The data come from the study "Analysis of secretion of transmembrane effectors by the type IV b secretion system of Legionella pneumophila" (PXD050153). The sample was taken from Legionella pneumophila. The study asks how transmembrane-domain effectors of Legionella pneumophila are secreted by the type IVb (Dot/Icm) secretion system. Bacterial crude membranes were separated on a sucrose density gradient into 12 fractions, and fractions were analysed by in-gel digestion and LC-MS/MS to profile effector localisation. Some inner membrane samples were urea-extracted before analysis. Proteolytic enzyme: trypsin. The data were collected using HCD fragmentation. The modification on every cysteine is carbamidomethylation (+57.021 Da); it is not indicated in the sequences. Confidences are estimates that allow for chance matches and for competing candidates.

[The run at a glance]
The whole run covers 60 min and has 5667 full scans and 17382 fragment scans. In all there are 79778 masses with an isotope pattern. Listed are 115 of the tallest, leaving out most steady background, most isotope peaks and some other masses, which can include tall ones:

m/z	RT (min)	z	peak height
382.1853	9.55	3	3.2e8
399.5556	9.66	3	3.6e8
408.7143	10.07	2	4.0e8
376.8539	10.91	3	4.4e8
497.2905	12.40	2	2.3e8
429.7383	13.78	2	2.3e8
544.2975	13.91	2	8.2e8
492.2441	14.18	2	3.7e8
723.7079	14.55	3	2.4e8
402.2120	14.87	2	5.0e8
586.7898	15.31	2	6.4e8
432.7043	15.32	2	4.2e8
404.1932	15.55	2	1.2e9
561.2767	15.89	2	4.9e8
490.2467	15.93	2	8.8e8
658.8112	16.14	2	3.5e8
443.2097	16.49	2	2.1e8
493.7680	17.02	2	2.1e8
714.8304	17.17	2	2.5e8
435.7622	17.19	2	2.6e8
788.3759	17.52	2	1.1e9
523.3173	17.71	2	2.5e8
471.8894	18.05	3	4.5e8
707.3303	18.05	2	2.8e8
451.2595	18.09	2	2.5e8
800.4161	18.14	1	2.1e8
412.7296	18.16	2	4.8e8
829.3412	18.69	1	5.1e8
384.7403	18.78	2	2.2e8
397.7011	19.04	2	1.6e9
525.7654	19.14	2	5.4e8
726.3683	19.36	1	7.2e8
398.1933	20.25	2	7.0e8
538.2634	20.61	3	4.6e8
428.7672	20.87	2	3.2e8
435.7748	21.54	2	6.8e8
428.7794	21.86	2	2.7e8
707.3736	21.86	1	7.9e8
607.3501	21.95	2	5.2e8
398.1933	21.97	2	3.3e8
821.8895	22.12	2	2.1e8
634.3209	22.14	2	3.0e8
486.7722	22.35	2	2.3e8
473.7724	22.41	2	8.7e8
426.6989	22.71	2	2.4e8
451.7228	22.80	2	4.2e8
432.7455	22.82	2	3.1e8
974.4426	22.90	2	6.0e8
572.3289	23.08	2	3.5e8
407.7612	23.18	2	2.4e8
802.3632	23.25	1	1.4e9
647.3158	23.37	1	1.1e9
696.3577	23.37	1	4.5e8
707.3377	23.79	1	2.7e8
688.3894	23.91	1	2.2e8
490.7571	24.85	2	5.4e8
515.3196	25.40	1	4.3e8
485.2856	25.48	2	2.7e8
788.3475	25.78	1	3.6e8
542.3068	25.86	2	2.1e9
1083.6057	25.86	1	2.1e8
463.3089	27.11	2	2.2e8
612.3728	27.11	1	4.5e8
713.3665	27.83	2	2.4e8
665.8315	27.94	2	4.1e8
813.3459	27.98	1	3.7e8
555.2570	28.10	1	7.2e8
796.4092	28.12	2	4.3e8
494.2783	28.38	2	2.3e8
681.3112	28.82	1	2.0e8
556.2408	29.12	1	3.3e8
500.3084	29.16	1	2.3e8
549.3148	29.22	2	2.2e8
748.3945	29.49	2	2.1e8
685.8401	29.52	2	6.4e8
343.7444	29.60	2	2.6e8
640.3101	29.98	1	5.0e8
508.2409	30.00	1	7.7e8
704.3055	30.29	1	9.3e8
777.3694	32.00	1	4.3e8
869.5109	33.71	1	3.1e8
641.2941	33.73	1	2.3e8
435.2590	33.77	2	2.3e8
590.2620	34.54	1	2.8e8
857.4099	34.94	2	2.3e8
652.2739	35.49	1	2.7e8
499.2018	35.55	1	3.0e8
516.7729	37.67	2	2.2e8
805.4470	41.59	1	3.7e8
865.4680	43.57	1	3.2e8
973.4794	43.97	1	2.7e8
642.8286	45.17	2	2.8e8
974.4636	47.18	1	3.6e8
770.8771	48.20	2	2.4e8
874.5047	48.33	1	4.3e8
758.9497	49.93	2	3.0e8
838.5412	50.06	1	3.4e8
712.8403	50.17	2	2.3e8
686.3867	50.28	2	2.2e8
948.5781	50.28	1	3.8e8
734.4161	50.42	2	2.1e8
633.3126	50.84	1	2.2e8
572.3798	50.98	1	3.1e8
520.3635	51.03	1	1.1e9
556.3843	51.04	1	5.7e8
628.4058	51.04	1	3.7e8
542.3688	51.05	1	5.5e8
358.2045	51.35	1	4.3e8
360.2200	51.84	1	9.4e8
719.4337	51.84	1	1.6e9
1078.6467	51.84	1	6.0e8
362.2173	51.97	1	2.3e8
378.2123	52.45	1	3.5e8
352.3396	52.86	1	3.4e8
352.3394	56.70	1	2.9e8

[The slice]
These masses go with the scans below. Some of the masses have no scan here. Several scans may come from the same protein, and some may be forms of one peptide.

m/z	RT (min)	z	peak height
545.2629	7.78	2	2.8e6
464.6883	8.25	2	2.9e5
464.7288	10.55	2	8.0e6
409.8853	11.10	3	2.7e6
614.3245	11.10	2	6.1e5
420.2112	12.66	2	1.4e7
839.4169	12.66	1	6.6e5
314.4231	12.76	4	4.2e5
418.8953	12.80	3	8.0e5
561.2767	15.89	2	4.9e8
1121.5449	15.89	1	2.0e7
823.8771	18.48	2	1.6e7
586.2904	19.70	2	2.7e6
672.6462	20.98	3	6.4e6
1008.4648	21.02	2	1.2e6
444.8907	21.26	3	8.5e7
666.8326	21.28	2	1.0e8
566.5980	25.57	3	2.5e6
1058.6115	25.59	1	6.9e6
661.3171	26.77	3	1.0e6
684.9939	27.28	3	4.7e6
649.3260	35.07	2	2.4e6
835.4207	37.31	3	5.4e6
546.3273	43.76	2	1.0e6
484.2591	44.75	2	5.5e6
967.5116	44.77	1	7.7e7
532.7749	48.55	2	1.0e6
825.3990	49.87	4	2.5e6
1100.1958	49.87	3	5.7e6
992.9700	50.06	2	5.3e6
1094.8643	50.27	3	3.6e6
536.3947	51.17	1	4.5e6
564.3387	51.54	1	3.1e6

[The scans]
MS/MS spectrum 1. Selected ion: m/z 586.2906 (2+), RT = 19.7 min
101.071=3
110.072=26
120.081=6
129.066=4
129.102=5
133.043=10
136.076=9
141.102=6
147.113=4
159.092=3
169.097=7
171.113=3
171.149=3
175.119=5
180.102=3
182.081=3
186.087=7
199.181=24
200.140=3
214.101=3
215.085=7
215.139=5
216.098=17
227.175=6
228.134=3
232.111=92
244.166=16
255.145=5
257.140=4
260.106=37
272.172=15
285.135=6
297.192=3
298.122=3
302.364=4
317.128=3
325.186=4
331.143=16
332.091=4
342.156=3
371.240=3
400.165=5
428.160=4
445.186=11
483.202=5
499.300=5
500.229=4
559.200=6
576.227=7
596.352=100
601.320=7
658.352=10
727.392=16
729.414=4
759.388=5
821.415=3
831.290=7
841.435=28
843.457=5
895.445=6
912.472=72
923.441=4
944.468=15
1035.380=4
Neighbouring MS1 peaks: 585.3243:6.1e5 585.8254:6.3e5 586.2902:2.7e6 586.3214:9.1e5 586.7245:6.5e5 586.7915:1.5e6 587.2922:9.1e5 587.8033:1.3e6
Ranking:
1. CVANMPGAVPR (prob. 99%)
Explained peaks:
101.071	int GA-CO
129.066	int GA
133.043	a(1)+
171.113	int VA
175.119	y(1)+
186.087	int AN
228.134	int GAV
232.111	a(2)+
255.145	y(2)-NH3+
260.106	b(2)+
272.172	y(2)+
317.128	int ANM
325.186	int PGAV
331.143	b(3)+
371.240	y(3)+
400.165	int NMPG
428.160	b(4)-NH3+
445.186	b(4)+
499.300	y(5)+
559.200	b(5)-NH3+
576.227	b(5)+
596.352	y(6)+
727.392	y(7)+
841.435	y(8)+
895.445	y(9)-NH3+
912.472	y(9)+

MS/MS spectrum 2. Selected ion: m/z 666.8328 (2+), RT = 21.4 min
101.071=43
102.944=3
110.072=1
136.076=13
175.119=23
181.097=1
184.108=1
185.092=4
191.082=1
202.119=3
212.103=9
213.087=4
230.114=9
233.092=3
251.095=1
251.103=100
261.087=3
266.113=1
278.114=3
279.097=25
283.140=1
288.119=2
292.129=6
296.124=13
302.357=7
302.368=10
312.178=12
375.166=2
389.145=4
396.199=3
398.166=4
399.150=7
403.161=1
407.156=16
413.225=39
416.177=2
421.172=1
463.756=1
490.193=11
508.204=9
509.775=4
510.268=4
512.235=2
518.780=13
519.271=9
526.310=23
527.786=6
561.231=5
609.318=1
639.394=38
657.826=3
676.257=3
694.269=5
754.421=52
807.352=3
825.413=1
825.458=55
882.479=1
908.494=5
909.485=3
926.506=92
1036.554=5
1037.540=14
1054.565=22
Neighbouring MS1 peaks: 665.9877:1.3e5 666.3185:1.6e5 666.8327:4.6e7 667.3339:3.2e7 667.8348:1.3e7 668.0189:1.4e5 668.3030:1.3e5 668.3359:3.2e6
Ranking:
1. DYQTADLITHR (prob. 99%)
Explained peaks:
101.071	immonium Q
110.072	immonium H
136.076	immonium Y
175.119	y(1)+
202.119	int QT-CO
212.103	int QT-H2O
230.114	int QT
251.103	a(2)+
261.087	b(2)-H2O+
279.097	b(2)+
288.119	int TAD
292.129	int YQ
312.178	y(2)+
389.145	b(3)-H2O+
396.199	y(3)-NH3+
407.156	b(3)+
413.225	y(3)+
416.177	int QTAD
463.756	y(8)++
490.193	b(4)-H2O+
508.204	b(4)+
518.780	y(9)-H2O++
519.271	y(9)-NH3++
526.310	y(4)+
527.786	y(9)++
561.231	b(5)-H2O+
609.318	y(10)++
639.394	y(5)+
657.826	prec-H2O++
676.257	b(6)-H2O+
694.269	b(6)+
754.421	y(6)+
807.352	b(7)+
825.458	y(7)+
908.494	y(8)-H2O+
909.485	y(8)-NH3+
926.506	y(8)+
1036.554	y(9)-H2O+
1037.540	y(9)-NH3+
1054.565	y(9)+

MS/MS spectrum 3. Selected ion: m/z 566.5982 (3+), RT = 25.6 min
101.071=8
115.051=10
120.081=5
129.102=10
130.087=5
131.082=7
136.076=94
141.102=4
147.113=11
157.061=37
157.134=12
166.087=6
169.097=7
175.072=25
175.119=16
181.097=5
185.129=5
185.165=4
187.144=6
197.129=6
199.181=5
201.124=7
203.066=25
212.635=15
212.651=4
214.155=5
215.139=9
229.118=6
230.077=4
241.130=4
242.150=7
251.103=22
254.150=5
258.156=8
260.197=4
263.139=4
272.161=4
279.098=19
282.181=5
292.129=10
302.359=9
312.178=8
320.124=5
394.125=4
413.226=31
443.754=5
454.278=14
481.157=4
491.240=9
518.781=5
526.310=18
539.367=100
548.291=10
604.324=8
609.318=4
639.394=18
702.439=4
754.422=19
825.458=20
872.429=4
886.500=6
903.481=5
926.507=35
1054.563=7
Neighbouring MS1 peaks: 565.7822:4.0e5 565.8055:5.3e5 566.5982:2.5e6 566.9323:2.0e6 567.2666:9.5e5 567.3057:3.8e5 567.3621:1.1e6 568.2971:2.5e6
Against scan 2, the neutral mass is about 365.12 Da heavier. Recurring here: scan 2's y(3)+, y(4)+, y(5)+, y(6)+, y(7)+, y(8)+, y(9)+ and y(10)++.
Ranking:
1. SDYDYQTADLITHR (prob. 99%)
Explained peaks:
101.071	immonium Q
136.076	immonium Y
175.072	a(2)+
175.119	y(1)+
187.144	int IT-CO
197.129	int IT-H2O
201.124	int DL-CO
203.066	b(2)+
215.139	int IT
229.118	int DL
251.103	int DY-CO
279.098	int DY
292.129	int YQ
312.178	y(2)+
394.125	int DYD
413.226	y(3)+
481.157	b(4)+
518.781	y(9)-H2O++
526.310	y(4)+
609.318	y(10)++
639.394	y(5)+
754.422	y(6)+
825.458	y(7)+
926.507	y(8)+
1054.563	y(9)+

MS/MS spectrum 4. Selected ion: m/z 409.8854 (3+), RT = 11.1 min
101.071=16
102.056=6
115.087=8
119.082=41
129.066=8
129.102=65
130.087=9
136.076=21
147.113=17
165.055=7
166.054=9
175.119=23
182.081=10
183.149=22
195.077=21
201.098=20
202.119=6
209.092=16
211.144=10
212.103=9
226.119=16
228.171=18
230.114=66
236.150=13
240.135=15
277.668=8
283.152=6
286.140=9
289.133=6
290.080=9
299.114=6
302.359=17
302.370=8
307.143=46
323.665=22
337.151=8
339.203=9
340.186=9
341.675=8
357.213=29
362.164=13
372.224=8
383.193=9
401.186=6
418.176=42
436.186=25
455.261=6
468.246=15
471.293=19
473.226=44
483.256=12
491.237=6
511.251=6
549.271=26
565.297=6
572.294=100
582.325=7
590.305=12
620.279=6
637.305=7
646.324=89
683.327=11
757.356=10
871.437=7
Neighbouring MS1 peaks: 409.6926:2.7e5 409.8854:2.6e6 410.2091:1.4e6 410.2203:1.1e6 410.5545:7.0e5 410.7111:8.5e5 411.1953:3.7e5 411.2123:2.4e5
Ranking:
1. VKEPQPIECK (prob. 99%)
Explained peaks:
101.071	immonium Q
102.056	immonium E
129.102	y(1)-H2O+
130.087	y(1)-NH3+
147.113	y(1)+
211.144	b(2)-NH3+
228.171	b(2)+
283.152	b(5)-NH3++
289.133	y(2)-H2O+
307.143	y(2)+
323.665	y(5)++
339.203	b(3)-H2O+
340.186	int PIE
357.213	b(3)+
418.176	y(3)-H2O+
436.186	y(3)+
468.246	int QPIE
483.256	int KEPQ
549.271	y(4)+
565.297	b(5)-NH3+
582.325	b(5)+
646.324	y(5)+
757.356	y(6)-NH3+
871.437	y(7)+

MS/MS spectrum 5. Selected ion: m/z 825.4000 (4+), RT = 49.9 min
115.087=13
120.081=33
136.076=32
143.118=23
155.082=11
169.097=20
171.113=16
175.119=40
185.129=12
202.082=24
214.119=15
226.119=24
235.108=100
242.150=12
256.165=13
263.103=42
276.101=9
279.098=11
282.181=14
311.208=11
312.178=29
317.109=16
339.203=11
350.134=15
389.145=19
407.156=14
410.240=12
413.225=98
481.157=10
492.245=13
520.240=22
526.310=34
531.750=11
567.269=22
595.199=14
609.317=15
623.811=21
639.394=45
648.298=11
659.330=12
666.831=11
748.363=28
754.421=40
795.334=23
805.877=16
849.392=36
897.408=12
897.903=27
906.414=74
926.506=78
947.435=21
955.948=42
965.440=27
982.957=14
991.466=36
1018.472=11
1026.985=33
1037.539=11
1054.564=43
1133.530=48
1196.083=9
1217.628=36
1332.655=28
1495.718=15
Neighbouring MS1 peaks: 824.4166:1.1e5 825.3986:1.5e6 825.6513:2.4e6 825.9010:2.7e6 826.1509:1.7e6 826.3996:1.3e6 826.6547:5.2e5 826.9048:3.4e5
Against scan 3, this peptide measures about 1600.80 Da heavier. Shared peaks include that scan's y(2)+, y(3)+, y(4)+, y(5)+, y(6)+, y(8)+, y(9)+ and y(10)++.
Ranking:
1. DFSGLQM[Oxidation]IGPALAAVNSDYDYQTADLITHR (prob. 99%)
Explained peaks:
120.081	immonium F
136.076	immonium Y
143.118	int GL-CO
155.082	int GP
169.097	int PA
171.113	int GL
175.119	y(1)+
185.129	int AL
202.082	int NS
214.119	int VN
226.119	int GPA
235.108	a(2)+
242.150	int LQ
256.165	int ALA
263.103	b(2)+
276.101	int QM[Oxidation]
279.098	int DY
282.181	int PAL
312.178	y(2)+
317.109	int NSD
339.203	int IGPA
350.134	b(3)+
389.145	b(4)-H2O+
407.156	b(4)+
413.225	y(3)+
481.157	int SDYD
492.245	a(5)+
520.240	b(5)+
526.310	y(4)+
609.317	y(10)++
639.394	y(5)+
648.298	b(6)+
666.831	y(11)++
748.363	y(12)++
754.421	y(6)+
795.334	b(7)+
805.877	y(13)++
849.392	y(14)++
897.408	y(15)-H2O++
897.903	y(15)-NH3++
906.414	y(15)++
926.506	y(8)+
947.435	b(9)-H2O+
955.948	y(16)++
965.440	b(9)+
982.957	y(17)-NH3++
991.466	y(17)++
1018.472	y(18)-NH3++
1026.985	y(18)++
1037.539	y(9)-NH3+
1054.564	y(9)+
1133.530	b(11)+
1196.083	y(22)++
1217.628	y(10)+
1332.655	y(11)+
1495.718	y(12)+

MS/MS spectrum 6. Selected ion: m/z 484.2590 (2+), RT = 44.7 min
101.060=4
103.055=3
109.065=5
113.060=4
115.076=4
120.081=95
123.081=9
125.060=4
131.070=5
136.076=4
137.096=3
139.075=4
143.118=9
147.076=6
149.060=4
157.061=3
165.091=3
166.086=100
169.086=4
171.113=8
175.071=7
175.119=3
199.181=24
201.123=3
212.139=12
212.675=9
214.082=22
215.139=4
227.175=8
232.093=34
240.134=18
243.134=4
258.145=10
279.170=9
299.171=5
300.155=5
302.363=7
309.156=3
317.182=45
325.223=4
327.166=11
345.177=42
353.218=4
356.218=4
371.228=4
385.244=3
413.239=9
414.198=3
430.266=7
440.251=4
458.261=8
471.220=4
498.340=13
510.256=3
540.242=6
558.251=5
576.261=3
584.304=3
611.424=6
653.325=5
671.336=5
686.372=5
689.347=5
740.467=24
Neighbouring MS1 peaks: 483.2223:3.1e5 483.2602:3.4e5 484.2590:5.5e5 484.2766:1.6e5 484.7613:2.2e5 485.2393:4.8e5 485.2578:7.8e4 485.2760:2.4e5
Ranking:
1. SSGLISSGLF (prob. 99%)
Explained peaks:
120.081	immonium F
143.118	int GL-CO
147.076	a(2)+
157.061	b(2)-H2O+
166.086	y(1)+
171.113	int GL
175.071	b(2)+
199.181	int LI-CO
201.123	int IS
214.082	b(3)-H2O+
227.175	int LI
232.093	b(3)+
240.134	int SGL-H2O
258.145	int SGL
279.170	y(2)+
317.182	a(4)+
327.166	b(4)-H2O+
345.177	b(4)+
371.228	int SGLI
430.266	a(5)+
440.251	b(5)-H2O+
458.261	b(5)+
510.256	y(5)+
671.336	b(8)-H2O+
689.347	b(8)+

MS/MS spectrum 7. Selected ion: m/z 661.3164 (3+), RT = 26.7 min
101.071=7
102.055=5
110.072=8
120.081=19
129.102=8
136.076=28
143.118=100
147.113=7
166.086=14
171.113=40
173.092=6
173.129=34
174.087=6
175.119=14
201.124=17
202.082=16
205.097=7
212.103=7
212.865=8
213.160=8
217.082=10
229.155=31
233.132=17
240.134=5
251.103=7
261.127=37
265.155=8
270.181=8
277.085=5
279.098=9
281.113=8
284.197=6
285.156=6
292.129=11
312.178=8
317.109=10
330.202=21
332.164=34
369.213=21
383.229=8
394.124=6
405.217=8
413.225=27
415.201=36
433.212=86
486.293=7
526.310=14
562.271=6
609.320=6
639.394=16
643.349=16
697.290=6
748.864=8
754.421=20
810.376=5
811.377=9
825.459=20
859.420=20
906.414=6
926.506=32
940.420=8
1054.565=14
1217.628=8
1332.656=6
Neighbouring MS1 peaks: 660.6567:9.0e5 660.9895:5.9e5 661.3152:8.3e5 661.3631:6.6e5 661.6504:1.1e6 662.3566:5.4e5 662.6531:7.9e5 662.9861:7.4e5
Against scan 3, the neutral mass is about 284.15 Da heavier. The peaks in common include that scan's y(3)+, y(4)+, y(5)+, y(6)+, y(7)+, y(8)+, y(9)+ and y(10)++.
Ranking:
1. AVNSDYDYQTADLITHR (prob. 99%)
Explained peaks:
101.071	immonium Q
110.072	immonium H
136.076	immonium Y
143.118	a(2)+
171.113	b(2)+
175.119	y(1)+
285.156	b(3)+
312.178	y(2)+
317.109	int NSD
394.124	int DYD
413.225	y(3)+
526.310	y(4)+
609.320	y(10)++
639.394	y(5)+
754.421	y(6)+
825.459	y(7)+
906.414	y(15)++
926.506	y(8)+
1054.565	y(9)+
1217.628	y(10)+
1332.656	y(11)+

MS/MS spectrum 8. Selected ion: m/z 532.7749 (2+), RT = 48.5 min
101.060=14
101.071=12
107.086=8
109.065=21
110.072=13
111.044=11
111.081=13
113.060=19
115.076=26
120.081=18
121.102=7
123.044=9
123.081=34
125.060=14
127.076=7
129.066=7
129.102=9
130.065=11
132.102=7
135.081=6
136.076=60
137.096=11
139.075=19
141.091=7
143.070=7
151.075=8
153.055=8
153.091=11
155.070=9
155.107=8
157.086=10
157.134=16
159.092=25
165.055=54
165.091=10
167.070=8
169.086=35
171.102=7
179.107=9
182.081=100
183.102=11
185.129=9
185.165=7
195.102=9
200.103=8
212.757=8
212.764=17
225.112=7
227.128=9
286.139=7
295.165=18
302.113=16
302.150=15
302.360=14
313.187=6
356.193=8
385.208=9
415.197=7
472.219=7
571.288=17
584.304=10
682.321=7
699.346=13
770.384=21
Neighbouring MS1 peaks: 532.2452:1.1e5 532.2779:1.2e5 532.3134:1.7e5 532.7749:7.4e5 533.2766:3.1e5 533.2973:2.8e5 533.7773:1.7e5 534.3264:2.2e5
Ranking: unknown

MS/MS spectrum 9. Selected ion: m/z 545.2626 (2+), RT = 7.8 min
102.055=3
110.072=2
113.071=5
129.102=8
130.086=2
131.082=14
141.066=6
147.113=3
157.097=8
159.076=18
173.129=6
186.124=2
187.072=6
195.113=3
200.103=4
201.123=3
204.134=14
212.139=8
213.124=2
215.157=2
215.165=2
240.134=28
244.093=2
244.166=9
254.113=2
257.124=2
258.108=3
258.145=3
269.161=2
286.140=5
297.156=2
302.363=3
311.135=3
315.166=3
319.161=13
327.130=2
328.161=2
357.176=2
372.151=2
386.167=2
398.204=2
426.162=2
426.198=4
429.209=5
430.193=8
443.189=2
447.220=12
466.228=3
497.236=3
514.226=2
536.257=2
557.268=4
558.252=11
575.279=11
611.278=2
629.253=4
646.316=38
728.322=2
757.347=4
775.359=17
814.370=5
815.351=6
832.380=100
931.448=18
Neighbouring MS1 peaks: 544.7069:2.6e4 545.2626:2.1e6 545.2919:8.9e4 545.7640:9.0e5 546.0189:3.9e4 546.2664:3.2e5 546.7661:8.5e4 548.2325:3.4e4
Ranking:
1. GTVGEAQQDGK (prob. 99%)
Explained peaks:
102.055	immonium E
129.102	y(1)-H2O+
130.086	y(1)-NH3+
131.082	a(2)+
141.066	b(2)-H2O+
147.113	y(1)+
157.097	int VG
159.076	b(2)+
173.129	int TV-CO
186.124	y(2)-H2O+
187.072	int GE
200.103	int AQ
201.123	int TV
204.134	y(2)+
240.134	b(3)-H2O+
244.093	int QD
257.124	int QQ
258.108	int GEA
258.145	b(3)+
286.140	int VGE
297.156	b(4)-H2O+
315.166	b(4)+
319.161	y(3)+
328.161	int AQQ
357.176	int VGEA
372.151	int QQD
386.167	int GEAQ
426.198	b(5)-H2O+
429.209	y(4)-H2O+
430.193	y(4)-NH3+
443.189	int AQQD
447.220	y(4)+
466.228	y(9)++
497.236	b(6)-H2O+
536.257	prec-H2O++
557.268	y(5)-H2O+
558.252	y(5)-NH3+
575.279	y(5)+
646.316	y(6)+
757.347	y(7)-H2O+
775.359	y(7)+
814.370	y(8)-H2O+
815.351	y(8)-NH3+
832.380	y(8)+
931.448	y(9)+

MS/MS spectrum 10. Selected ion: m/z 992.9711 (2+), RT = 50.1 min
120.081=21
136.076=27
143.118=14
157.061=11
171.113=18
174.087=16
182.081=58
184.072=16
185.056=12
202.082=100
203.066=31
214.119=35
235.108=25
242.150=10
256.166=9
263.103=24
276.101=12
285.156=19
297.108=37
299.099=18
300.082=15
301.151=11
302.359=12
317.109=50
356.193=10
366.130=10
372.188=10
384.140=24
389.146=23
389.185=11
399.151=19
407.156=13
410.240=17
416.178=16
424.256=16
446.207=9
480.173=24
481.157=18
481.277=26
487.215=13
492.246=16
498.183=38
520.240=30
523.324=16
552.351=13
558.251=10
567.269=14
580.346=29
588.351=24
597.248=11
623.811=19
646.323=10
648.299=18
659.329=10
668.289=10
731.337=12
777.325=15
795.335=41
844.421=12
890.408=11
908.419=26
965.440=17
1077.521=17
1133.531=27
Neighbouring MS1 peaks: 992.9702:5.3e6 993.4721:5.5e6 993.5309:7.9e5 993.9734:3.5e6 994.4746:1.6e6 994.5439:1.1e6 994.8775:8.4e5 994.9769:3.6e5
Relative to scan 5, this peptide measures about 1313.64 Da lighter. Recurring here: scan 5's b(2)+, b(4)+, b(5)+, b(6)+, b(7)+, b(9)+ and b(11)+. Moved by the same mass: that scan's y(12)+ to 182.081 (y(1)+ here).
Ranking:
1. DFSGLQM[Oxidation]IGPALAAVNSDY (prob. 99%)
Explained peaks:
120.081	immonium F
136.076	immonium Y
143.118	int GL-CO
171.113	int GL
174.087	int NS-CO
182.081	y(1)+
184.072	int NS-H2O
185.056	int SD-H2O
202.082	int NS
203.066	int SD
214.119	int VN
235.108	a(2)+
242.150	int LQ
256.166	int ALA
263.103	b(2)+
276.101	int QM[Oxidation]
285.156	int AVN
297.108	y(2)+
299.099	int NSD-H2O
301.151	int VNS
317.109	int NSD
356.193	int AAVN
366.130	y(3)-H2O+
372.188	int AVNS
384.140	y(3)+
389.146	b(4)-H2O+
389.185	int LQM[Oxidation]
407.156	b(4)+
416.178	int VNSD
424.256	int PALAA
446.207	int GLQM[Oxidation]
480.173	y(4)-H2O+
481.157	y(4)-NH3+
492.246	a(5)+
498.183	y(4)+
520.240	b(5)+
523.324	int PALAAV
597.248	y(5)+
648.299	b(6)+
668.289	y(6)+
731.337	b(7)-CH4SO+
777.325	b(7)-H2O+
795.335	b(7)+
844.421	b(8)-CH4SO+
890.408	b(8)-H2O+
908.419	b(8)+
965.440	b(9)+
1077.521	y(11)+
1133.531	b(11)+

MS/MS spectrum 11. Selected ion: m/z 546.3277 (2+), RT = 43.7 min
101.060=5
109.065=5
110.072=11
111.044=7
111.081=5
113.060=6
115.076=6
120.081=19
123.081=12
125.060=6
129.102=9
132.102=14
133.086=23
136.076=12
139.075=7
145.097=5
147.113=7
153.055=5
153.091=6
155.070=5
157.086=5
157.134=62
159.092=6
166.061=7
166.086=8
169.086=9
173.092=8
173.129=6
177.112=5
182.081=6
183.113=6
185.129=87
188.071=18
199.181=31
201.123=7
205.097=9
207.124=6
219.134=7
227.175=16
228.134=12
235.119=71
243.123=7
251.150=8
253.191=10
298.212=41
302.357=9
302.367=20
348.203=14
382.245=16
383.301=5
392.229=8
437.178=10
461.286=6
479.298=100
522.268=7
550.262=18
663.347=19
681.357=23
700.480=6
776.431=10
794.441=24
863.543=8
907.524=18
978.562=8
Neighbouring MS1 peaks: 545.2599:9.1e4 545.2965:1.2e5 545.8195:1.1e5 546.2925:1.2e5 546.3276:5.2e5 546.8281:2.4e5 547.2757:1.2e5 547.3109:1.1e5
Ranking:
1. LALLSDPHLL (prob. 99%)
Explained peaks:
110.072	immonium H
132.102	y(1)+
157.134	a(2)+
173.129	int LS-CO
183.113	int LS-H2O
185.129	b(2)+
201.123	int LS
207.124	int PH-CO
227.175	y(2)-H2O+
235.119	int PH
251.150	int HL
298.212	b(3)+
348.203	int PHL
382.245	y(3)+
437.178	int SDPH
461.286	y(4)-H2O+
479.298	y(4)+
663.347	y(6)-H2O+
681.357	y(6)+
776.431	y(7)-H2O+
794.441	y(7)+
907.524	y(8)+
978.562	y(9)+

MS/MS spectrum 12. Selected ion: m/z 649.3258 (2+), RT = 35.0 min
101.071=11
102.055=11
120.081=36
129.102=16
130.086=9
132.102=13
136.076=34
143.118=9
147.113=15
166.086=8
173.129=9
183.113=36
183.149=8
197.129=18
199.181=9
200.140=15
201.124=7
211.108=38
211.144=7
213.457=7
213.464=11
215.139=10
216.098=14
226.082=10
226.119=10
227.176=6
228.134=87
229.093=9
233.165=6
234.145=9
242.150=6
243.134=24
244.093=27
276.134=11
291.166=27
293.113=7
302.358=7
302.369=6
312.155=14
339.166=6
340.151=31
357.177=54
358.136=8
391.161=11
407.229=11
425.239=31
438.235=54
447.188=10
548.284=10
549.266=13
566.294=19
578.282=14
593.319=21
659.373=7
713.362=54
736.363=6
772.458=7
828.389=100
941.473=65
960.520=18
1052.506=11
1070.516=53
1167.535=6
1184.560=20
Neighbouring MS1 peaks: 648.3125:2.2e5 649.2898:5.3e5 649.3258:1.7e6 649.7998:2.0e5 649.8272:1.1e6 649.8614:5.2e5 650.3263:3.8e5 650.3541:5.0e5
Ranking:
1. LNELDFQFGSK (prob. 99%)
Explained peaks:
101.071	immonium Q
102.055	immonium E
120.081	immonium F
129.102	y(1)-H2O+
130.086	y(1)-NH3+
147.113	y(1)+
200.140	a(2)+
211.108	b(2)-NH3+
215.139	int EL-CO
216.098	int NE-CO
226.082	int NE-H2O
228.134	b(2)+
234.145	y(2)+
243.134	int EL
244.093	int NE
276.134	int FQ
291.166	y(3)+
339.166	b(3)-H2O+
340.151	b(3)-NH3+
357.177	b(3)+
391.161	int DFQ
438.235	y(4)+
548.284	y(5)-H2O+
549.266	y(5)-NH3+
566.294	y(5)+
713.362	y(6)+
828.389	y(7)+
941.473	y(8)+
1052.506	y(9)-H2O+
1070.516	y(9)+
1167.535	y(10)-NH3+
1184.560	y(10)+

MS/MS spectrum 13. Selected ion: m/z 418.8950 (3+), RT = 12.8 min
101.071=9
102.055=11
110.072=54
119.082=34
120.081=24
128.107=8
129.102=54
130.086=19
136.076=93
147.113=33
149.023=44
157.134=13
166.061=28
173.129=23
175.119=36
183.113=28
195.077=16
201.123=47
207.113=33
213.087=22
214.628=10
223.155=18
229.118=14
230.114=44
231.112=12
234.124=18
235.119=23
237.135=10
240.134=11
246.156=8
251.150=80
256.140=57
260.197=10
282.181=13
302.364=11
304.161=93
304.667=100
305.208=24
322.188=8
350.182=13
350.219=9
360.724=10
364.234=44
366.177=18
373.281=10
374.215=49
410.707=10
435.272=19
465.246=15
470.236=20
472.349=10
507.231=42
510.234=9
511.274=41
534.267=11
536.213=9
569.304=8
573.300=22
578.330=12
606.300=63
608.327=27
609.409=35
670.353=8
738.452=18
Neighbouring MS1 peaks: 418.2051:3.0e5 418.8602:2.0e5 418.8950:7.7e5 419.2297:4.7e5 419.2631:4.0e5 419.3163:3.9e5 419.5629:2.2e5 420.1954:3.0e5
Ranking:
1. LHLAPDPHQAR (prob. 99%)
Explained peaks:
101.071	immonium Q
110.072	immonium H
175.119	y(1)+
223.155	a(2)+
246.156	y(2)+
251.150	b(2)+
256.140	y(4)++
282.181	int LAP
304.667	y(5)++
322.188	int HLA
364.234	b(3)+
374.215	y(3)+
410.707	y(7)++
435.272	b(4)+
511.274	y(4)+
608.327	y(5)+

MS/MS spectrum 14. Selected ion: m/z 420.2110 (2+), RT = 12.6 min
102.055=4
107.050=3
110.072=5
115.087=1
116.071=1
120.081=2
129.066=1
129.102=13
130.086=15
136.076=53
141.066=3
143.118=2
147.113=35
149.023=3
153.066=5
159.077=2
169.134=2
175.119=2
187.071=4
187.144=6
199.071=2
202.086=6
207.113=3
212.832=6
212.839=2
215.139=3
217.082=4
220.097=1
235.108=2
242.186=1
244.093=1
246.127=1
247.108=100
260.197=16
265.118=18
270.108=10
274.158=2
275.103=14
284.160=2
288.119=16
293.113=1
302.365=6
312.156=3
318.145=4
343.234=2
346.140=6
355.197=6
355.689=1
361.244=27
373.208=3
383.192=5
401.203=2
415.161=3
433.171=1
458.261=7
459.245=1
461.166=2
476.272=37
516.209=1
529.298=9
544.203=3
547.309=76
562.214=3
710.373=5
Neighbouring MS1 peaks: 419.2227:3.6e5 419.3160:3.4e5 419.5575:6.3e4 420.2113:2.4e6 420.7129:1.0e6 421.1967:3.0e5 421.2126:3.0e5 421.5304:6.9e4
Ranking:
1. EYADTIK (prob. 98%)
Explained peaks:
102.055	a(1)+
129.102	y(1)-H2O+
130.086	y(1)-NH3+
136.076	immonium Y
147.113	y(1)+
159.077	int AD-CO
187.071	int AD
187.144	int TI-CO
199.071	int DT-H2O
207.113	int YA-CO
215.139	int TI
217.082	int DT
235.108	int YA
242.186	y(2)-H2O+
260.197	y(2)+
265.118	a(2)+
270.108	int ADT-H2O
274.158	y(5)++
275.103	b(2)-H2O+
288.119	int ADT
293.113	b(2)+
343.234	y(3)-H2O+
346.140	b(3)-H2O+
355.689	y(6)++
361.244	y(3)+
401.203	int ADTI
458.261	y(4)-H2O+
459.245	y(4)-NH3+
461.166	b(4)-H2O+
476.272	y(4)+
529.298	y(5)-H2O+
547.309	y(5)+
562.214	b(5)-H2O+
710.373	y(6)+

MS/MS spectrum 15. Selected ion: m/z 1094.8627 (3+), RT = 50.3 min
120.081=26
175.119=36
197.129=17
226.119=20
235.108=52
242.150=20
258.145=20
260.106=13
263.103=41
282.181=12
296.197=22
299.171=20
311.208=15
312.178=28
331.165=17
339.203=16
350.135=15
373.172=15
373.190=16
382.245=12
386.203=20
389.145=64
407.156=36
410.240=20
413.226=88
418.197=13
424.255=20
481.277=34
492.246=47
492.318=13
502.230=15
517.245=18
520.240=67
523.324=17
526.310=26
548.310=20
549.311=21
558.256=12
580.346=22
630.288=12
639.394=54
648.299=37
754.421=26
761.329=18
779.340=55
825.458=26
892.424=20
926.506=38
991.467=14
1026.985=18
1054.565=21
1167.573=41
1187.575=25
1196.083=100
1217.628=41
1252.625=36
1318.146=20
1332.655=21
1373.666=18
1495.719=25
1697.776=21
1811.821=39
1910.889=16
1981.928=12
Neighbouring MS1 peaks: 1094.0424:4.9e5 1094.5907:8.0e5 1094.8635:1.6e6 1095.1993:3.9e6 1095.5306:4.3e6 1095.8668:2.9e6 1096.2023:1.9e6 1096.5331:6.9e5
Relative to scan 5, this peptide measures about 16.00 Da lighter. Shared peaks include scan 5's y(8)+, y(9)+, y(10)+, y(11)+, y(12)+, y(17)++, y(18)++ and y(22)++. Moved by the same mass: that scan's b(7)+ to 779.340.
Ranking:
1. DFSGLQMIGPALAAVNSDYDYQTADLITHR (prob. 99%)
Explained peaks:
120.081	immonium F
175.119	y(1)+
226.119	int GPA
235.108	a(2)+
242.150	int LQ
258.145	int SGL
260.106	int QM
263.103	b(2)+
282.181	int PAL
299.171	int GLQ
312.178	y(2)+
339.203	int IGPA
350.135	b(3)+
373.190	int LQM
386.203	int SGLQ
389.145	b(4)-H2O+
407.156	b(4)+
413.226	y(3)+
424.255	int PALAA
492.246	a(5)+
502.230	b(5)-H2O+
520.240	b(5)+
523.324	int PALAAV
526.310	y(4)+
630.288	b(6)-H2O+
639.394	y(5)+
648.299	b(6)+
754.421	y(6)+
761.329	b(7)-H2O+
779.340	b(7)+
825.458	y(7)+
892.424	b(8)+
926.506	y(8)+
991.467	y(17)++
1026.985	y(18)++
1054.565	y(9)+
1167.573	y(21)++
1187.575	y(22)-NH3++
1196.083	y(22)++
1217.628	y(10)+
1252.625	y(23)++
1318.146	y(24)++
1332.655	y(11)+
1373.666	y(25)-NH3++
1495.719	y(12)+
1697.776	y(14)+
1811.821	y(15)+
1910.889	y(16)+
1981.928	y(17)+

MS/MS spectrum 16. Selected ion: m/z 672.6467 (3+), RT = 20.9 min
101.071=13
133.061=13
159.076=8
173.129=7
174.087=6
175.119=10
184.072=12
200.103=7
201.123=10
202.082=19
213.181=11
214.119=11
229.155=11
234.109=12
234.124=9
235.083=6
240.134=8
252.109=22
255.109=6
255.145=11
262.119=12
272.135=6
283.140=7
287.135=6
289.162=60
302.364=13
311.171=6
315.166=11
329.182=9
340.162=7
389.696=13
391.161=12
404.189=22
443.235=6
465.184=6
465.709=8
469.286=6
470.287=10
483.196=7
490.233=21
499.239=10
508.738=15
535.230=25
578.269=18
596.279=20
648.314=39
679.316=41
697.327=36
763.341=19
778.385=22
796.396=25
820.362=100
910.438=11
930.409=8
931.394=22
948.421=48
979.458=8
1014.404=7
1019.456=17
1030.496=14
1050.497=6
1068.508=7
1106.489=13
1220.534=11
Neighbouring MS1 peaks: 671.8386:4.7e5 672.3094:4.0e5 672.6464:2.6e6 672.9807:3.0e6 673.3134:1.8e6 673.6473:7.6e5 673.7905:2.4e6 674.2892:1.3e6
Ranking:
1. NHGSSITVNSAQGDLMDNR (prob. 98%)
Explained peaks:
101.071	immonium Q
159.076	int SA
173.129	int SI-CO
174.087	int NS-CO
175.119	y(1)+
184.072	int NS-H2O
200.103	int AQ
201.123	int SI
202.082	int NS
214.119	int VN
235.083	b(2)-NH3+
252.109	b(2)+
272.135	y(2)-NH3+
287.135	int SAQ
289.162	y(2)+
315.166	int TVN
340.162	b(7)-H2O++
389.696	b(8)-H2O++
404.189	y(3)+
465.184	b(5)-H2O+
465.709	y(8)-H2O++
483.196	b(5)+
490.233	b(10)-H2O++
499.239	b(10)++
535.230	y(4)+
578.269	b(6)-H2O+
596.279	b(6)+
648.314	y(5)+
679.316	b(7)-H2O+
697.327	b(7)+
763.341	y(6)+
778.385	b(8)-H2O+
796.396	b(8)+
820.362	y(7)+
910.438	b(9)+
930.409	y(8)-H2O+
931.394	y(8)-NH3+
948.421	y(8)+
979.458	b(10)-H2O+
1019.456	y(9)+
1050.497	b(11)-H2O+
1068.508	b(11)+
1106.489	y(10)+
1220.534	y(11)+

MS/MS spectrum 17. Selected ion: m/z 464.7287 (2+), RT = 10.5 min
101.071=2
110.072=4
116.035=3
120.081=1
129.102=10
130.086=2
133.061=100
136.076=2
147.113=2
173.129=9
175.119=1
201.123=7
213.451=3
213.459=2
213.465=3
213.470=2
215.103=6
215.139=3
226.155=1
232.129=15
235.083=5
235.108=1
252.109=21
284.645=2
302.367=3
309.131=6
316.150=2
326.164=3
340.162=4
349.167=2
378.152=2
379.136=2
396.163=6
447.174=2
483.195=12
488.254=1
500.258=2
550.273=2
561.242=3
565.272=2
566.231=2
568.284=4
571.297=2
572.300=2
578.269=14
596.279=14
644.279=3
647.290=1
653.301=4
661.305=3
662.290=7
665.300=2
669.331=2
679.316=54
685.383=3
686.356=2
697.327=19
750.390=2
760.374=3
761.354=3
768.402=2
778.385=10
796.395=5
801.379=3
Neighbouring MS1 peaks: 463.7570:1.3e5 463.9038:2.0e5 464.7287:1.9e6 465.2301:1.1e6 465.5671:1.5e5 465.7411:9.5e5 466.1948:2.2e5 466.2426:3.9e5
Relative to scan 16, this peptide measures about 1087.48 Da lighter. Shared peaks include scan 16's b(2)+, b(5)+, b(6)+, b(7)+ and b(8)+. Shifted by that mass: that scan's y(11)+ to 133.061 (y(1)+ here).
Ranking:
1. NHGSSITVN (prob. 99%)
Explained peaks:
110.072	immonium H
116.035	y(1)-NH3+
133.061	y(1)+
173.129	int SI-CO
201.123	int SI
215.103	y(2)-NH3+
215.139	int IT
232.129	y(2)+
235.083	b(2)-NH3+
252.109	b(2)+
309.131	b(3)+
316.150	y(3)-NH3+
340.162	b(7)-H2O++
349.167	b(7)++
378.152	b(4)-H2O+
379.136	b(4)-NH3+
396.163	b(4)+
483.195	b(5)+
568.284	a(6)+
578.269	b(6)-H2O+
596.279	b(6)+
669.331	a(7)+
679.316	b(7)-H2O+
697.327	b(7)+
768.402	a(8)+
778.385	b(8)-H2O+
796.395	b(8)+

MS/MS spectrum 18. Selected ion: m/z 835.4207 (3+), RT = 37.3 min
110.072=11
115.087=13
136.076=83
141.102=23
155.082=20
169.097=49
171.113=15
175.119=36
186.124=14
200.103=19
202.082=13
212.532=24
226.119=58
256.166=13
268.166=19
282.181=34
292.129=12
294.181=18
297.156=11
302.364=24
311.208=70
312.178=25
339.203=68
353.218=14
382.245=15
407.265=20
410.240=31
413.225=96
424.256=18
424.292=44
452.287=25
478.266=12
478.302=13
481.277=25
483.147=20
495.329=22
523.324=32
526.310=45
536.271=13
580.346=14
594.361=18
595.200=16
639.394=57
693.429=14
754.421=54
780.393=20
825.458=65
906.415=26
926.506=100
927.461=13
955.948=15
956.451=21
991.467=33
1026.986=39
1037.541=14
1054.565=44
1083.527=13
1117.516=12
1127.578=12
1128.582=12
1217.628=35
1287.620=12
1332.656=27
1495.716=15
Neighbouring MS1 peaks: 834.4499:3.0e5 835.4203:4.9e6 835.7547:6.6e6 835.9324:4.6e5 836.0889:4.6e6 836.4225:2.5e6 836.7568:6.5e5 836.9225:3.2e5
Against scan 7, this peptide measures about 522.31 Da heavier. The peaks in common include scan 7's y(5)+, y(6)+, y(7)+, y(8)+, y(9)+, y(10)+, y(11)+ and y(15)++. Shifted by that mass: that scan's b(2)+ to 693.429 (b(8)+ here).
Ranking:
1. IGPALAAVNSDYDYQTADLITHR (prob. 99%)
Explained peaks:
110.072	immonium H
136.076	immonium Y
141.102	int PA-CO
155.082	int GP
169.097	int PA
171.113	b(2)+
175.119	y(1)+
202.082	int NS
226.119	int GPA
256.166	int ALA
268.166	b(3)+
282.181	int PAL
292.129	int YQ
311.208	a(4)+
312.178	y(2)+
339.203	b(4)+
353.218	int PALA
413.225	y(3)+
424.256	int PALAA
424.292	a(5)+
452.287	b(5)+
495.329	a(6)+
523.324	b(6)+
526.310	y(4)+
594.361	b(7)+
639.394	y(5)+
693.429	b(8)+
754.421	y(6)+
825.458	y(7)+
906.415	y(15)++
926.506	y(8)+
955.948	y(16)++
956.451	y(16)++ isotope
991.467	y(17)++
1026.986	y(18)++
1037.541	y(9)-NH3+
1054.565	y(9)+
1083.527	y(19)++
1217.628	y(10)+
1287.620	b(13)+
1332.656	y(11)+
1495.716	y(12)+

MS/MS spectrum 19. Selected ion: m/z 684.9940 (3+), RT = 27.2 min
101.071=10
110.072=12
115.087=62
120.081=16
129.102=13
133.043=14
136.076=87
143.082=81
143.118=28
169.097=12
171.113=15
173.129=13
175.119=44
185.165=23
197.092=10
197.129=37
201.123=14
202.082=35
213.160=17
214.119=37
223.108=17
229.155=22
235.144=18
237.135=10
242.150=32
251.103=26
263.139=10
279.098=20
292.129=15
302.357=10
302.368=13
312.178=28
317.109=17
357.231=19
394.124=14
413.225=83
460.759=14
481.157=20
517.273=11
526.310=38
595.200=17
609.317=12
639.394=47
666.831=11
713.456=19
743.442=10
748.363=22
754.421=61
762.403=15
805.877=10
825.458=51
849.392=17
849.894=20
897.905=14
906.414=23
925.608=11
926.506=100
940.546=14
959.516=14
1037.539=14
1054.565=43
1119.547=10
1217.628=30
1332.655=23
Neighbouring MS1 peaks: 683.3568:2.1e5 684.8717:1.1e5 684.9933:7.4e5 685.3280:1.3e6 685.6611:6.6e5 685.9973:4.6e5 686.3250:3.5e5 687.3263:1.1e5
Relative to scan 7, the neutral mass is about 71.03 Da heavier. Shared peaks include scan 7's y(6)+, y(7)+, y(8)+, y(9)+, y(10)+, y(10)++, y(11)+ and y(15)++. Moved by the same mass: that scan's b(2)+ to 242.150 (b(3)+ here).
Ranking:
1. AAVNSDYDYQTADLITHR (prob. 99%)
Explained peaks:
101.071	immonium Q
110.072	immonium H
115.087	a(2)+
136.076	immonium Y
143.082	b(2)+
143.118	int AV-CO
171.113	int AV
175.119	y(1)+
202.082	int NS
214.119	int VN
242.150	b(3)+
251.103	int DY-CO
279.098	int DY
292.129	int YQ
312.178	y(2)+
317.109	int NSD
394.124	int DYD
413.225	y(3)+
481.157	int SDYD
526.310	y(4)+
609.317	y(10)++
639.394	y(5)+
666.831	y(11)++
748.363	y(12)++
754.421	y(6)+
805.877	y(13)++
825.458	y(7)+
849.392	y(14)++
849.894	y(14)++ isotope
897.905	y(15)-NH3++
906.414	y(15)++
926.506	y(8)+
1037.539	y(9)-NH3+
1054.565	y(9)+
1217.628	y(10)+
1332.655	y(11)+

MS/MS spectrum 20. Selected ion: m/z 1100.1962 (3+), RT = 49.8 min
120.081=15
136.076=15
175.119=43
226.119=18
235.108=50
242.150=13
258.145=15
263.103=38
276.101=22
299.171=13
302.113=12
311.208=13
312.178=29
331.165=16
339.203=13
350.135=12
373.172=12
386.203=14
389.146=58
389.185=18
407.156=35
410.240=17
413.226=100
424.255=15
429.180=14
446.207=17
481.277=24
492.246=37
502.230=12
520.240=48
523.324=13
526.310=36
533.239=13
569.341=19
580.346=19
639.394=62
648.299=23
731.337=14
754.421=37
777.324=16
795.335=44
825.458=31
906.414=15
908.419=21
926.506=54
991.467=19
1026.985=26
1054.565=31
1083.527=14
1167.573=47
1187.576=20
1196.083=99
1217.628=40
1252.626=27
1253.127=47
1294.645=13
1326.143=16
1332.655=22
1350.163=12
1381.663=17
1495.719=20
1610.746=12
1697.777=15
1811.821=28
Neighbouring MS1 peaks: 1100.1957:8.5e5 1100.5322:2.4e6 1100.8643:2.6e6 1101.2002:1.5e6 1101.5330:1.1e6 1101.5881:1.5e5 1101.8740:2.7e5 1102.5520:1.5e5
The same neutral mass as scan 5, at another charge and at about the same time. Shared peaks include that scan's y(9)+, y(10)+, y(11)+, y(12)+, y(15)++, y(17)++, y(18)++ and y(22)++.
Ranking:
1. DFSGLQM[Oxidation]IGPALAAVNSDYDYQTADLITHR (prob. 99%)
Explained peaks:
120.081	immonium F
136.076	immonium Y
175.119	y(1)+
226.119	int GPA
235.108	a(2)+
242.150	int LQ
258.145	int SGL
263.103	b(2)+
276.101	int QM[Oxidation]
299.171	int GLQ
312.178	y(2)+
339.203	int IGPA
350.135	b(3)+
386.203	int SGLQ
389.146	b(4)-H2O+
389.185	int LQM[Oxidation]
407.156	b(4)+
413.226	y(3)+
424.255	int PALAA
446.207	int GLQM[Oxidation]
492.246	a(5)+
502.230	b(5)-H2O+
520.240	b(5)+
523.324	int PALAAV
526.310	y(4)+
639.394	y(5)+
648.299	b(6)+
731.337	b(7)-CH4SO+
754.421	y(6)+
777.324	b(7)-H2O+
795.335	b(7)+
825.458	y(7)+
906.414	y(15)++
908.419	b(8)+
926.506	y(8)+
991.467	y(17)++
1026.985	y(18)++
1054.565	y(9)+
1083.527	y(19)++
1167.573	y(21)++
1187.576	y(22)-NH3++
1196.083	y(22)++
1217.628	y(10)+
1252.626	y(23)++
1253.127	y(23)++ isotope
1326.143	y(24)++
1332.655	y(11)+
1381.663	y(25)-NH3++
1495.719	y(12)+
1610.746	y(13)+
1697.777	y(14)+
1811.821	y(15)+

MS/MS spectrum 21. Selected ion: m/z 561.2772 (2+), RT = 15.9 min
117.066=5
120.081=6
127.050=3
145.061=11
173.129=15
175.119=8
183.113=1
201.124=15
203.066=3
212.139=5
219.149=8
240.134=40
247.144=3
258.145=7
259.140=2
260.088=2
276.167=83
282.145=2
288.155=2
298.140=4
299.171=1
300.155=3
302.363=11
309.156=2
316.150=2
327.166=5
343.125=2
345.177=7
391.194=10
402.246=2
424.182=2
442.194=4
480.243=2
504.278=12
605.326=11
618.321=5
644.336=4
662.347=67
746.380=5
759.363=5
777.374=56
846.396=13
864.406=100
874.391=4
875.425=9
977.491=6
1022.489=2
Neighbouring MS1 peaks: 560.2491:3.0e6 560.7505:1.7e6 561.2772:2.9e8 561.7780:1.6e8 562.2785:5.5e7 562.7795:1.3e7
Ranking:
1. GSLSDGTLDTR (prob. 99%)
Explained peaks:
117.066	a(2)+
127.050	b(2)-H2O+
145.061	b(2)+
173.129	int SL-CO
175.119	y(1)+
183.113	int SL-H2O
201.124	int SL
203.066	int SD
240.134	b(3)-H2O+
258.145	b(3)+
259.140	y(2)-NH3+
260.088	int SDG
276.167	y(2)+
288.155	int SLS
298.140	int LSD-H2O
316.150	int LSD
327.166	b(4)-H2O+
345.177	b(4)+
391.194	y(3)+
442.194	b(5)-H2O+
480.243	y(9)-H2O++
504.278	y(4)+
605.326	y(5)+
644.336	y(6)-H2O+
662.347	y(6)+
759.363	y(7)-H2O+
777.374	y(7)+
864.406	y(8)+
977.491	y(9)+

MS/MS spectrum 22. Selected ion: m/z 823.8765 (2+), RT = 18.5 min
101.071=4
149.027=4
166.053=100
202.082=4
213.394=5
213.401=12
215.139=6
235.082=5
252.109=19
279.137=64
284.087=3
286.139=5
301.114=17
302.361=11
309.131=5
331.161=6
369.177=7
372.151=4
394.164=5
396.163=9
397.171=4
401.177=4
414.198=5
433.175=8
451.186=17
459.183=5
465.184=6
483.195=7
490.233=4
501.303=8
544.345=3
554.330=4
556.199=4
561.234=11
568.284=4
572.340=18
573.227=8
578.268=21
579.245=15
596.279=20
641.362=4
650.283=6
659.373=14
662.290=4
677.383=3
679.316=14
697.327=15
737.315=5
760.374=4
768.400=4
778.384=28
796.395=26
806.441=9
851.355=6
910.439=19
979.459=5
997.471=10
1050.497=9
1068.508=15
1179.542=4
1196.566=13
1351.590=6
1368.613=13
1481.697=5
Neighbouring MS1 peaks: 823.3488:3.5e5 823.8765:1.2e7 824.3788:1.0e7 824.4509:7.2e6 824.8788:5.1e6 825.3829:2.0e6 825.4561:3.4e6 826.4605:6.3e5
Compared with scan 16, this peptide measures about 369.18 Da lighter. Shared peaks include that scan's b(2)+, b(5)+, b(6)+, b(7)+, b(8)+, b(9)+ and b(11)+. Shifted by that mass: that scan's y(4)+ to 166.053 (y(1)+ here), y(5)+ to 279.137 (y(2)+ here), y(6)+ to 394.164 (y(3)+ here), y(7)+ to 451.186 (y(4)+ here), y(8)+ to 579.245 (y(5)+ here).
Ranking:
1. NHGSSITVNSAQGDLM[Oxidation] (prob. 99%)
Explained peaks:
101.071	immonium Q
166.053	y(1)+
202.082	int NS
215.139	y(2)-CH4SO+
235.082	b(2)-NH3+
252.109	b(2)+
279.137	y(2)+
286.139	int GDL
301.114	int QGD
309.131	b(3)+
372.151	int AQGD
394.164	y(3)+
396.163	b(4)+
401.177	int NSAQ
414.198	int QGDL
433.175	y(4)-H2O+
451.186	y(4)+
465.184	b(5)-H2O+
483.195	b(5)+
490.233	b(10)-H2O++
561.234	y(5)-H2O+
568.284	a(6)+
578.268	b(6)-H2O+
579.245	y(5)+
596.279	b(6)+
650.283	y(6)+
679.316	b(7)-H2O+
697.327	b(7)+
737.315	y(7)+
768.400	a(8)+
778.384	b(8)-H2O+
796.395	b(8)+
851.355	y(8)+
910.439	b(9)+
979.459	b(10)-H2O+
997.471	b(10)+
1050.497	b(11)-H2O+
1068.508	b(11)+
1179.542	b(12)-NH3+
1196.566	b(12)+
1351.590	b(14)-NH3+
1368.613	b(14)+
1481.697	b(15)+

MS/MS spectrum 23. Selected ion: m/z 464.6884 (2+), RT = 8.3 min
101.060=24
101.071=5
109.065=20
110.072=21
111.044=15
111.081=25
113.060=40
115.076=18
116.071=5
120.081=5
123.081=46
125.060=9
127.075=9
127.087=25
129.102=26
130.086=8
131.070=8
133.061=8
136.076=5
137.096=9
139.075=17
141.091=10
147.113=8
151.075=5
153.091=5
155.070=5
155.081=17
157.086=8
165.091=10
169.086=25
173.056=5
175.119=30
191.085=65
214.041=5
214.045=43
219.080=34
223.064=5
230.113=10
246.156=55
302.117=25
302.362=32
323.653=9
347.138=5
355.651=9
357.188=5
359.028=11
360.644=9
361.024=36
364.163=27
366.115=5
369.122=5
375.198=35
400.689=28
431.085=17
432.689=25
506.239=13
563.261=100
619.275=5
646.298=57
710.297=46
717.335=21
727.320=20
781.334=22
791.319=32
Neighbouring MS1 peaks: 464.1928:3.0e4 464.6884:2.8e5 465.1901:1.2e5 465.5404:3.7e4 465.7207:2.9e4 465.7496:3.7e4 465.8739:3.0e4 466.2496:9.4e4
Ranking:
1. M[Oxidation]AM[Oxidation]GMEAR (prob. 99%)
Explained peaks:
155.081	b(2)-CH4SO+
175.119	y(1)+
191.085	a(2)+
219.080	b(2)+
246.156	y(2)+
302.117	b(3)-CH4SO+
323.653	y(6)-CH4SO++
347.138	y(6)-NH3++
355.651	y(6)++
357.188	y(3)-H2O+
366.115	b(3)+
375.198	y(3)+
432.689	prec-CH4SO++
506.239	y(4)+
563.261	y(5)+
646.298	y(6)-CH4SO+
710.297	y(6)+
717.335	y(7)-CH4SO+
781.334	y(7)+

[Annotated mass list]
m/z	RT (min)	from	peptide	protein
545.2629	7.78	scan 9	GTVGEAQQDGK	Lpg1974 family pore-forming outer membrane protein (A0AAP3HGA8)
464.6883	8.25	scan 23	M[Oxidation]AM[Oxidation]GMEAR	ald
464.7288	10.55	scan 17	NHGSSITVN	Lpg1974 family pore-forming outer membrane protein (A0AAP3HGA8)
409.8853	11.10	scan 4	VKEPQPIECK	ald
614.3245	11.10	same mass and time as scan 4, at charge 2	VKEPQPIECK	ald
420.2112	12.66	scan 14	EYADTIK	Lpg1974 family pore-forming outer membrane protein (A0AAP3HGA8)
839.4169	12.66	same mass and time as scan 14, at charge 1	EYADTIK	Lpg1974 family pore-forming outer membrane protein (A0AAP3HGA8)
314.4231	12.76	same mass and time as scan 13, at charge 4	LHLAPDPHQAR	ald
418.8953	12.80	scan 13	LHLAPDPHQAR	ald
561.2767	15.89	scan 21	GSLSDGTLDTR	Lpg1974 family pore-forming outer membrane protein (A0AAP3HGA8)
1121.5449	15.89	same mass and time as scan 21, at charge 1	GSLSDGTLDTR	Lpg1974 family pore-forming outer membrane protein (A0AAP3HGA8)
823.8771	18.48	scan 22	NHGSSITVNSAQGDLM[Oxidation]	Lpg1974 family pore-forming outer membrane protein (A0AAP3HGA8)
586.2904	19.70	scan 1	CVANMPGAVPR	ald
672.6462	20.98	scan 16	NHGSSITVNSAQGDLMDNR	Lpg1974 family pore-forming outer membrane protein (A0AAP3HGA8)
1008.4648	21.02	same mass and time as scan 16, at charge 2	NHGSSITVNSAQGDLMDNR	Lpg1974 family pore-forming outer membrane protein (A0AAP3HGA8)
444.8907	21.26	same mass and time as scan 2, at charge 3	DYQTADLITHR	Lpg1974 family pore-forming outer membrane protein (A0AAP3HGA8)
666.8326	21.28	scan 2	DYQTADLITHR	Lpg1974 family pore-forming outer membrane protein (A0AAP3HGA8)
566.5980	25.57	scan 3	SDYDYQTADLITHR	Lpg1974 family pore-forming outer membrane protein (A0AAP3HGA8)
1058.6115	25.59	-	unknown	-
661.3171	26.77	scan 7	AVNSDYDYQTADLITHR	Lpg1974 family pore-forming outer membrane protein (A0AAP3HGA8)
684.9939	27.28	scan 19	AAVNSDYDYQTADLITHR	Lpg1974 family pore-forming outer membrane protein (A0AAP3HGA8)
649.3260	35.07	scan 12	LNELDFQFGSK	ald
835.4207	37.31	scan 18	IGPALAAVNSDYDYQTADLITHR	Lpg1974 family pore-forming outer membrane protein (A0AAP3HGA8)
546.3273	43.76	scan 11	LALLSDPHLL	ald
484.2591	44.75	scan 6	SSGLISSGLF	Lpg1974 family pore-forming outer membrane protein (A0AAP3HGA8)
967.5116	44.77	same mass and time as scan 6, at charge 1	SSGLISSGLF	Lpg1974 family pore-forming outer membrane protein (A0AAP3HGA8)
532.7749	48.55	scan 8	unknown	-
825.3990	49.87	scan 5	DFSGLQM[Oxidation]IGPALAAVNSDYDYQTADLITHR	Lpg1974 family pore-forming outer membrane protein (A0AAP3HGA8)
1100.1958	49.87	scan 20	DFSGLQM[Oxidation]IGPALAAVNSDYDYQTADLITHR	Lpg1974 family pore-forming outer membrane protein (A0AAP3HGA8)
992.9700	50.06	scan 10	DFSGLQM[Oxidation]IGPALAAVNSDY	Lpg1974 family pore-forming outer membrane protein (A0AAP3HGA8)
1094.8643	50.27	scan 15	DFSGLQMIGPALAAVNSDYDYQTADLITHR	Lpg1974 family pore-forming outer membrane protein (A0AAP3HGA8)
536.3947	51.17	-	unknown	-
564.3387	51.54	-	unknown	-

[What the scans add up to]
- Scans 1, 4, 11, 12, 13 and 23: 6 peptides of Alanine dehydrogenase (ald, A0A131MLB3). These scans cover residues 74-83, 95-105, 186-193, 204-214, 297-307 and 331-340 of its 373 residues.
- Scans 2, 3, 5, 6, 7, 9, 10, 14, 15, 16, 17, 18, 19, 20, 21 and 22: 14 peptides of Lpg1974 family pore-forming outer membrane protein (O6C86_10850, A0AAP3HGA8). These scans cover residues 21-31, 42-69, 102-120 and 127-156 of its 356 residues.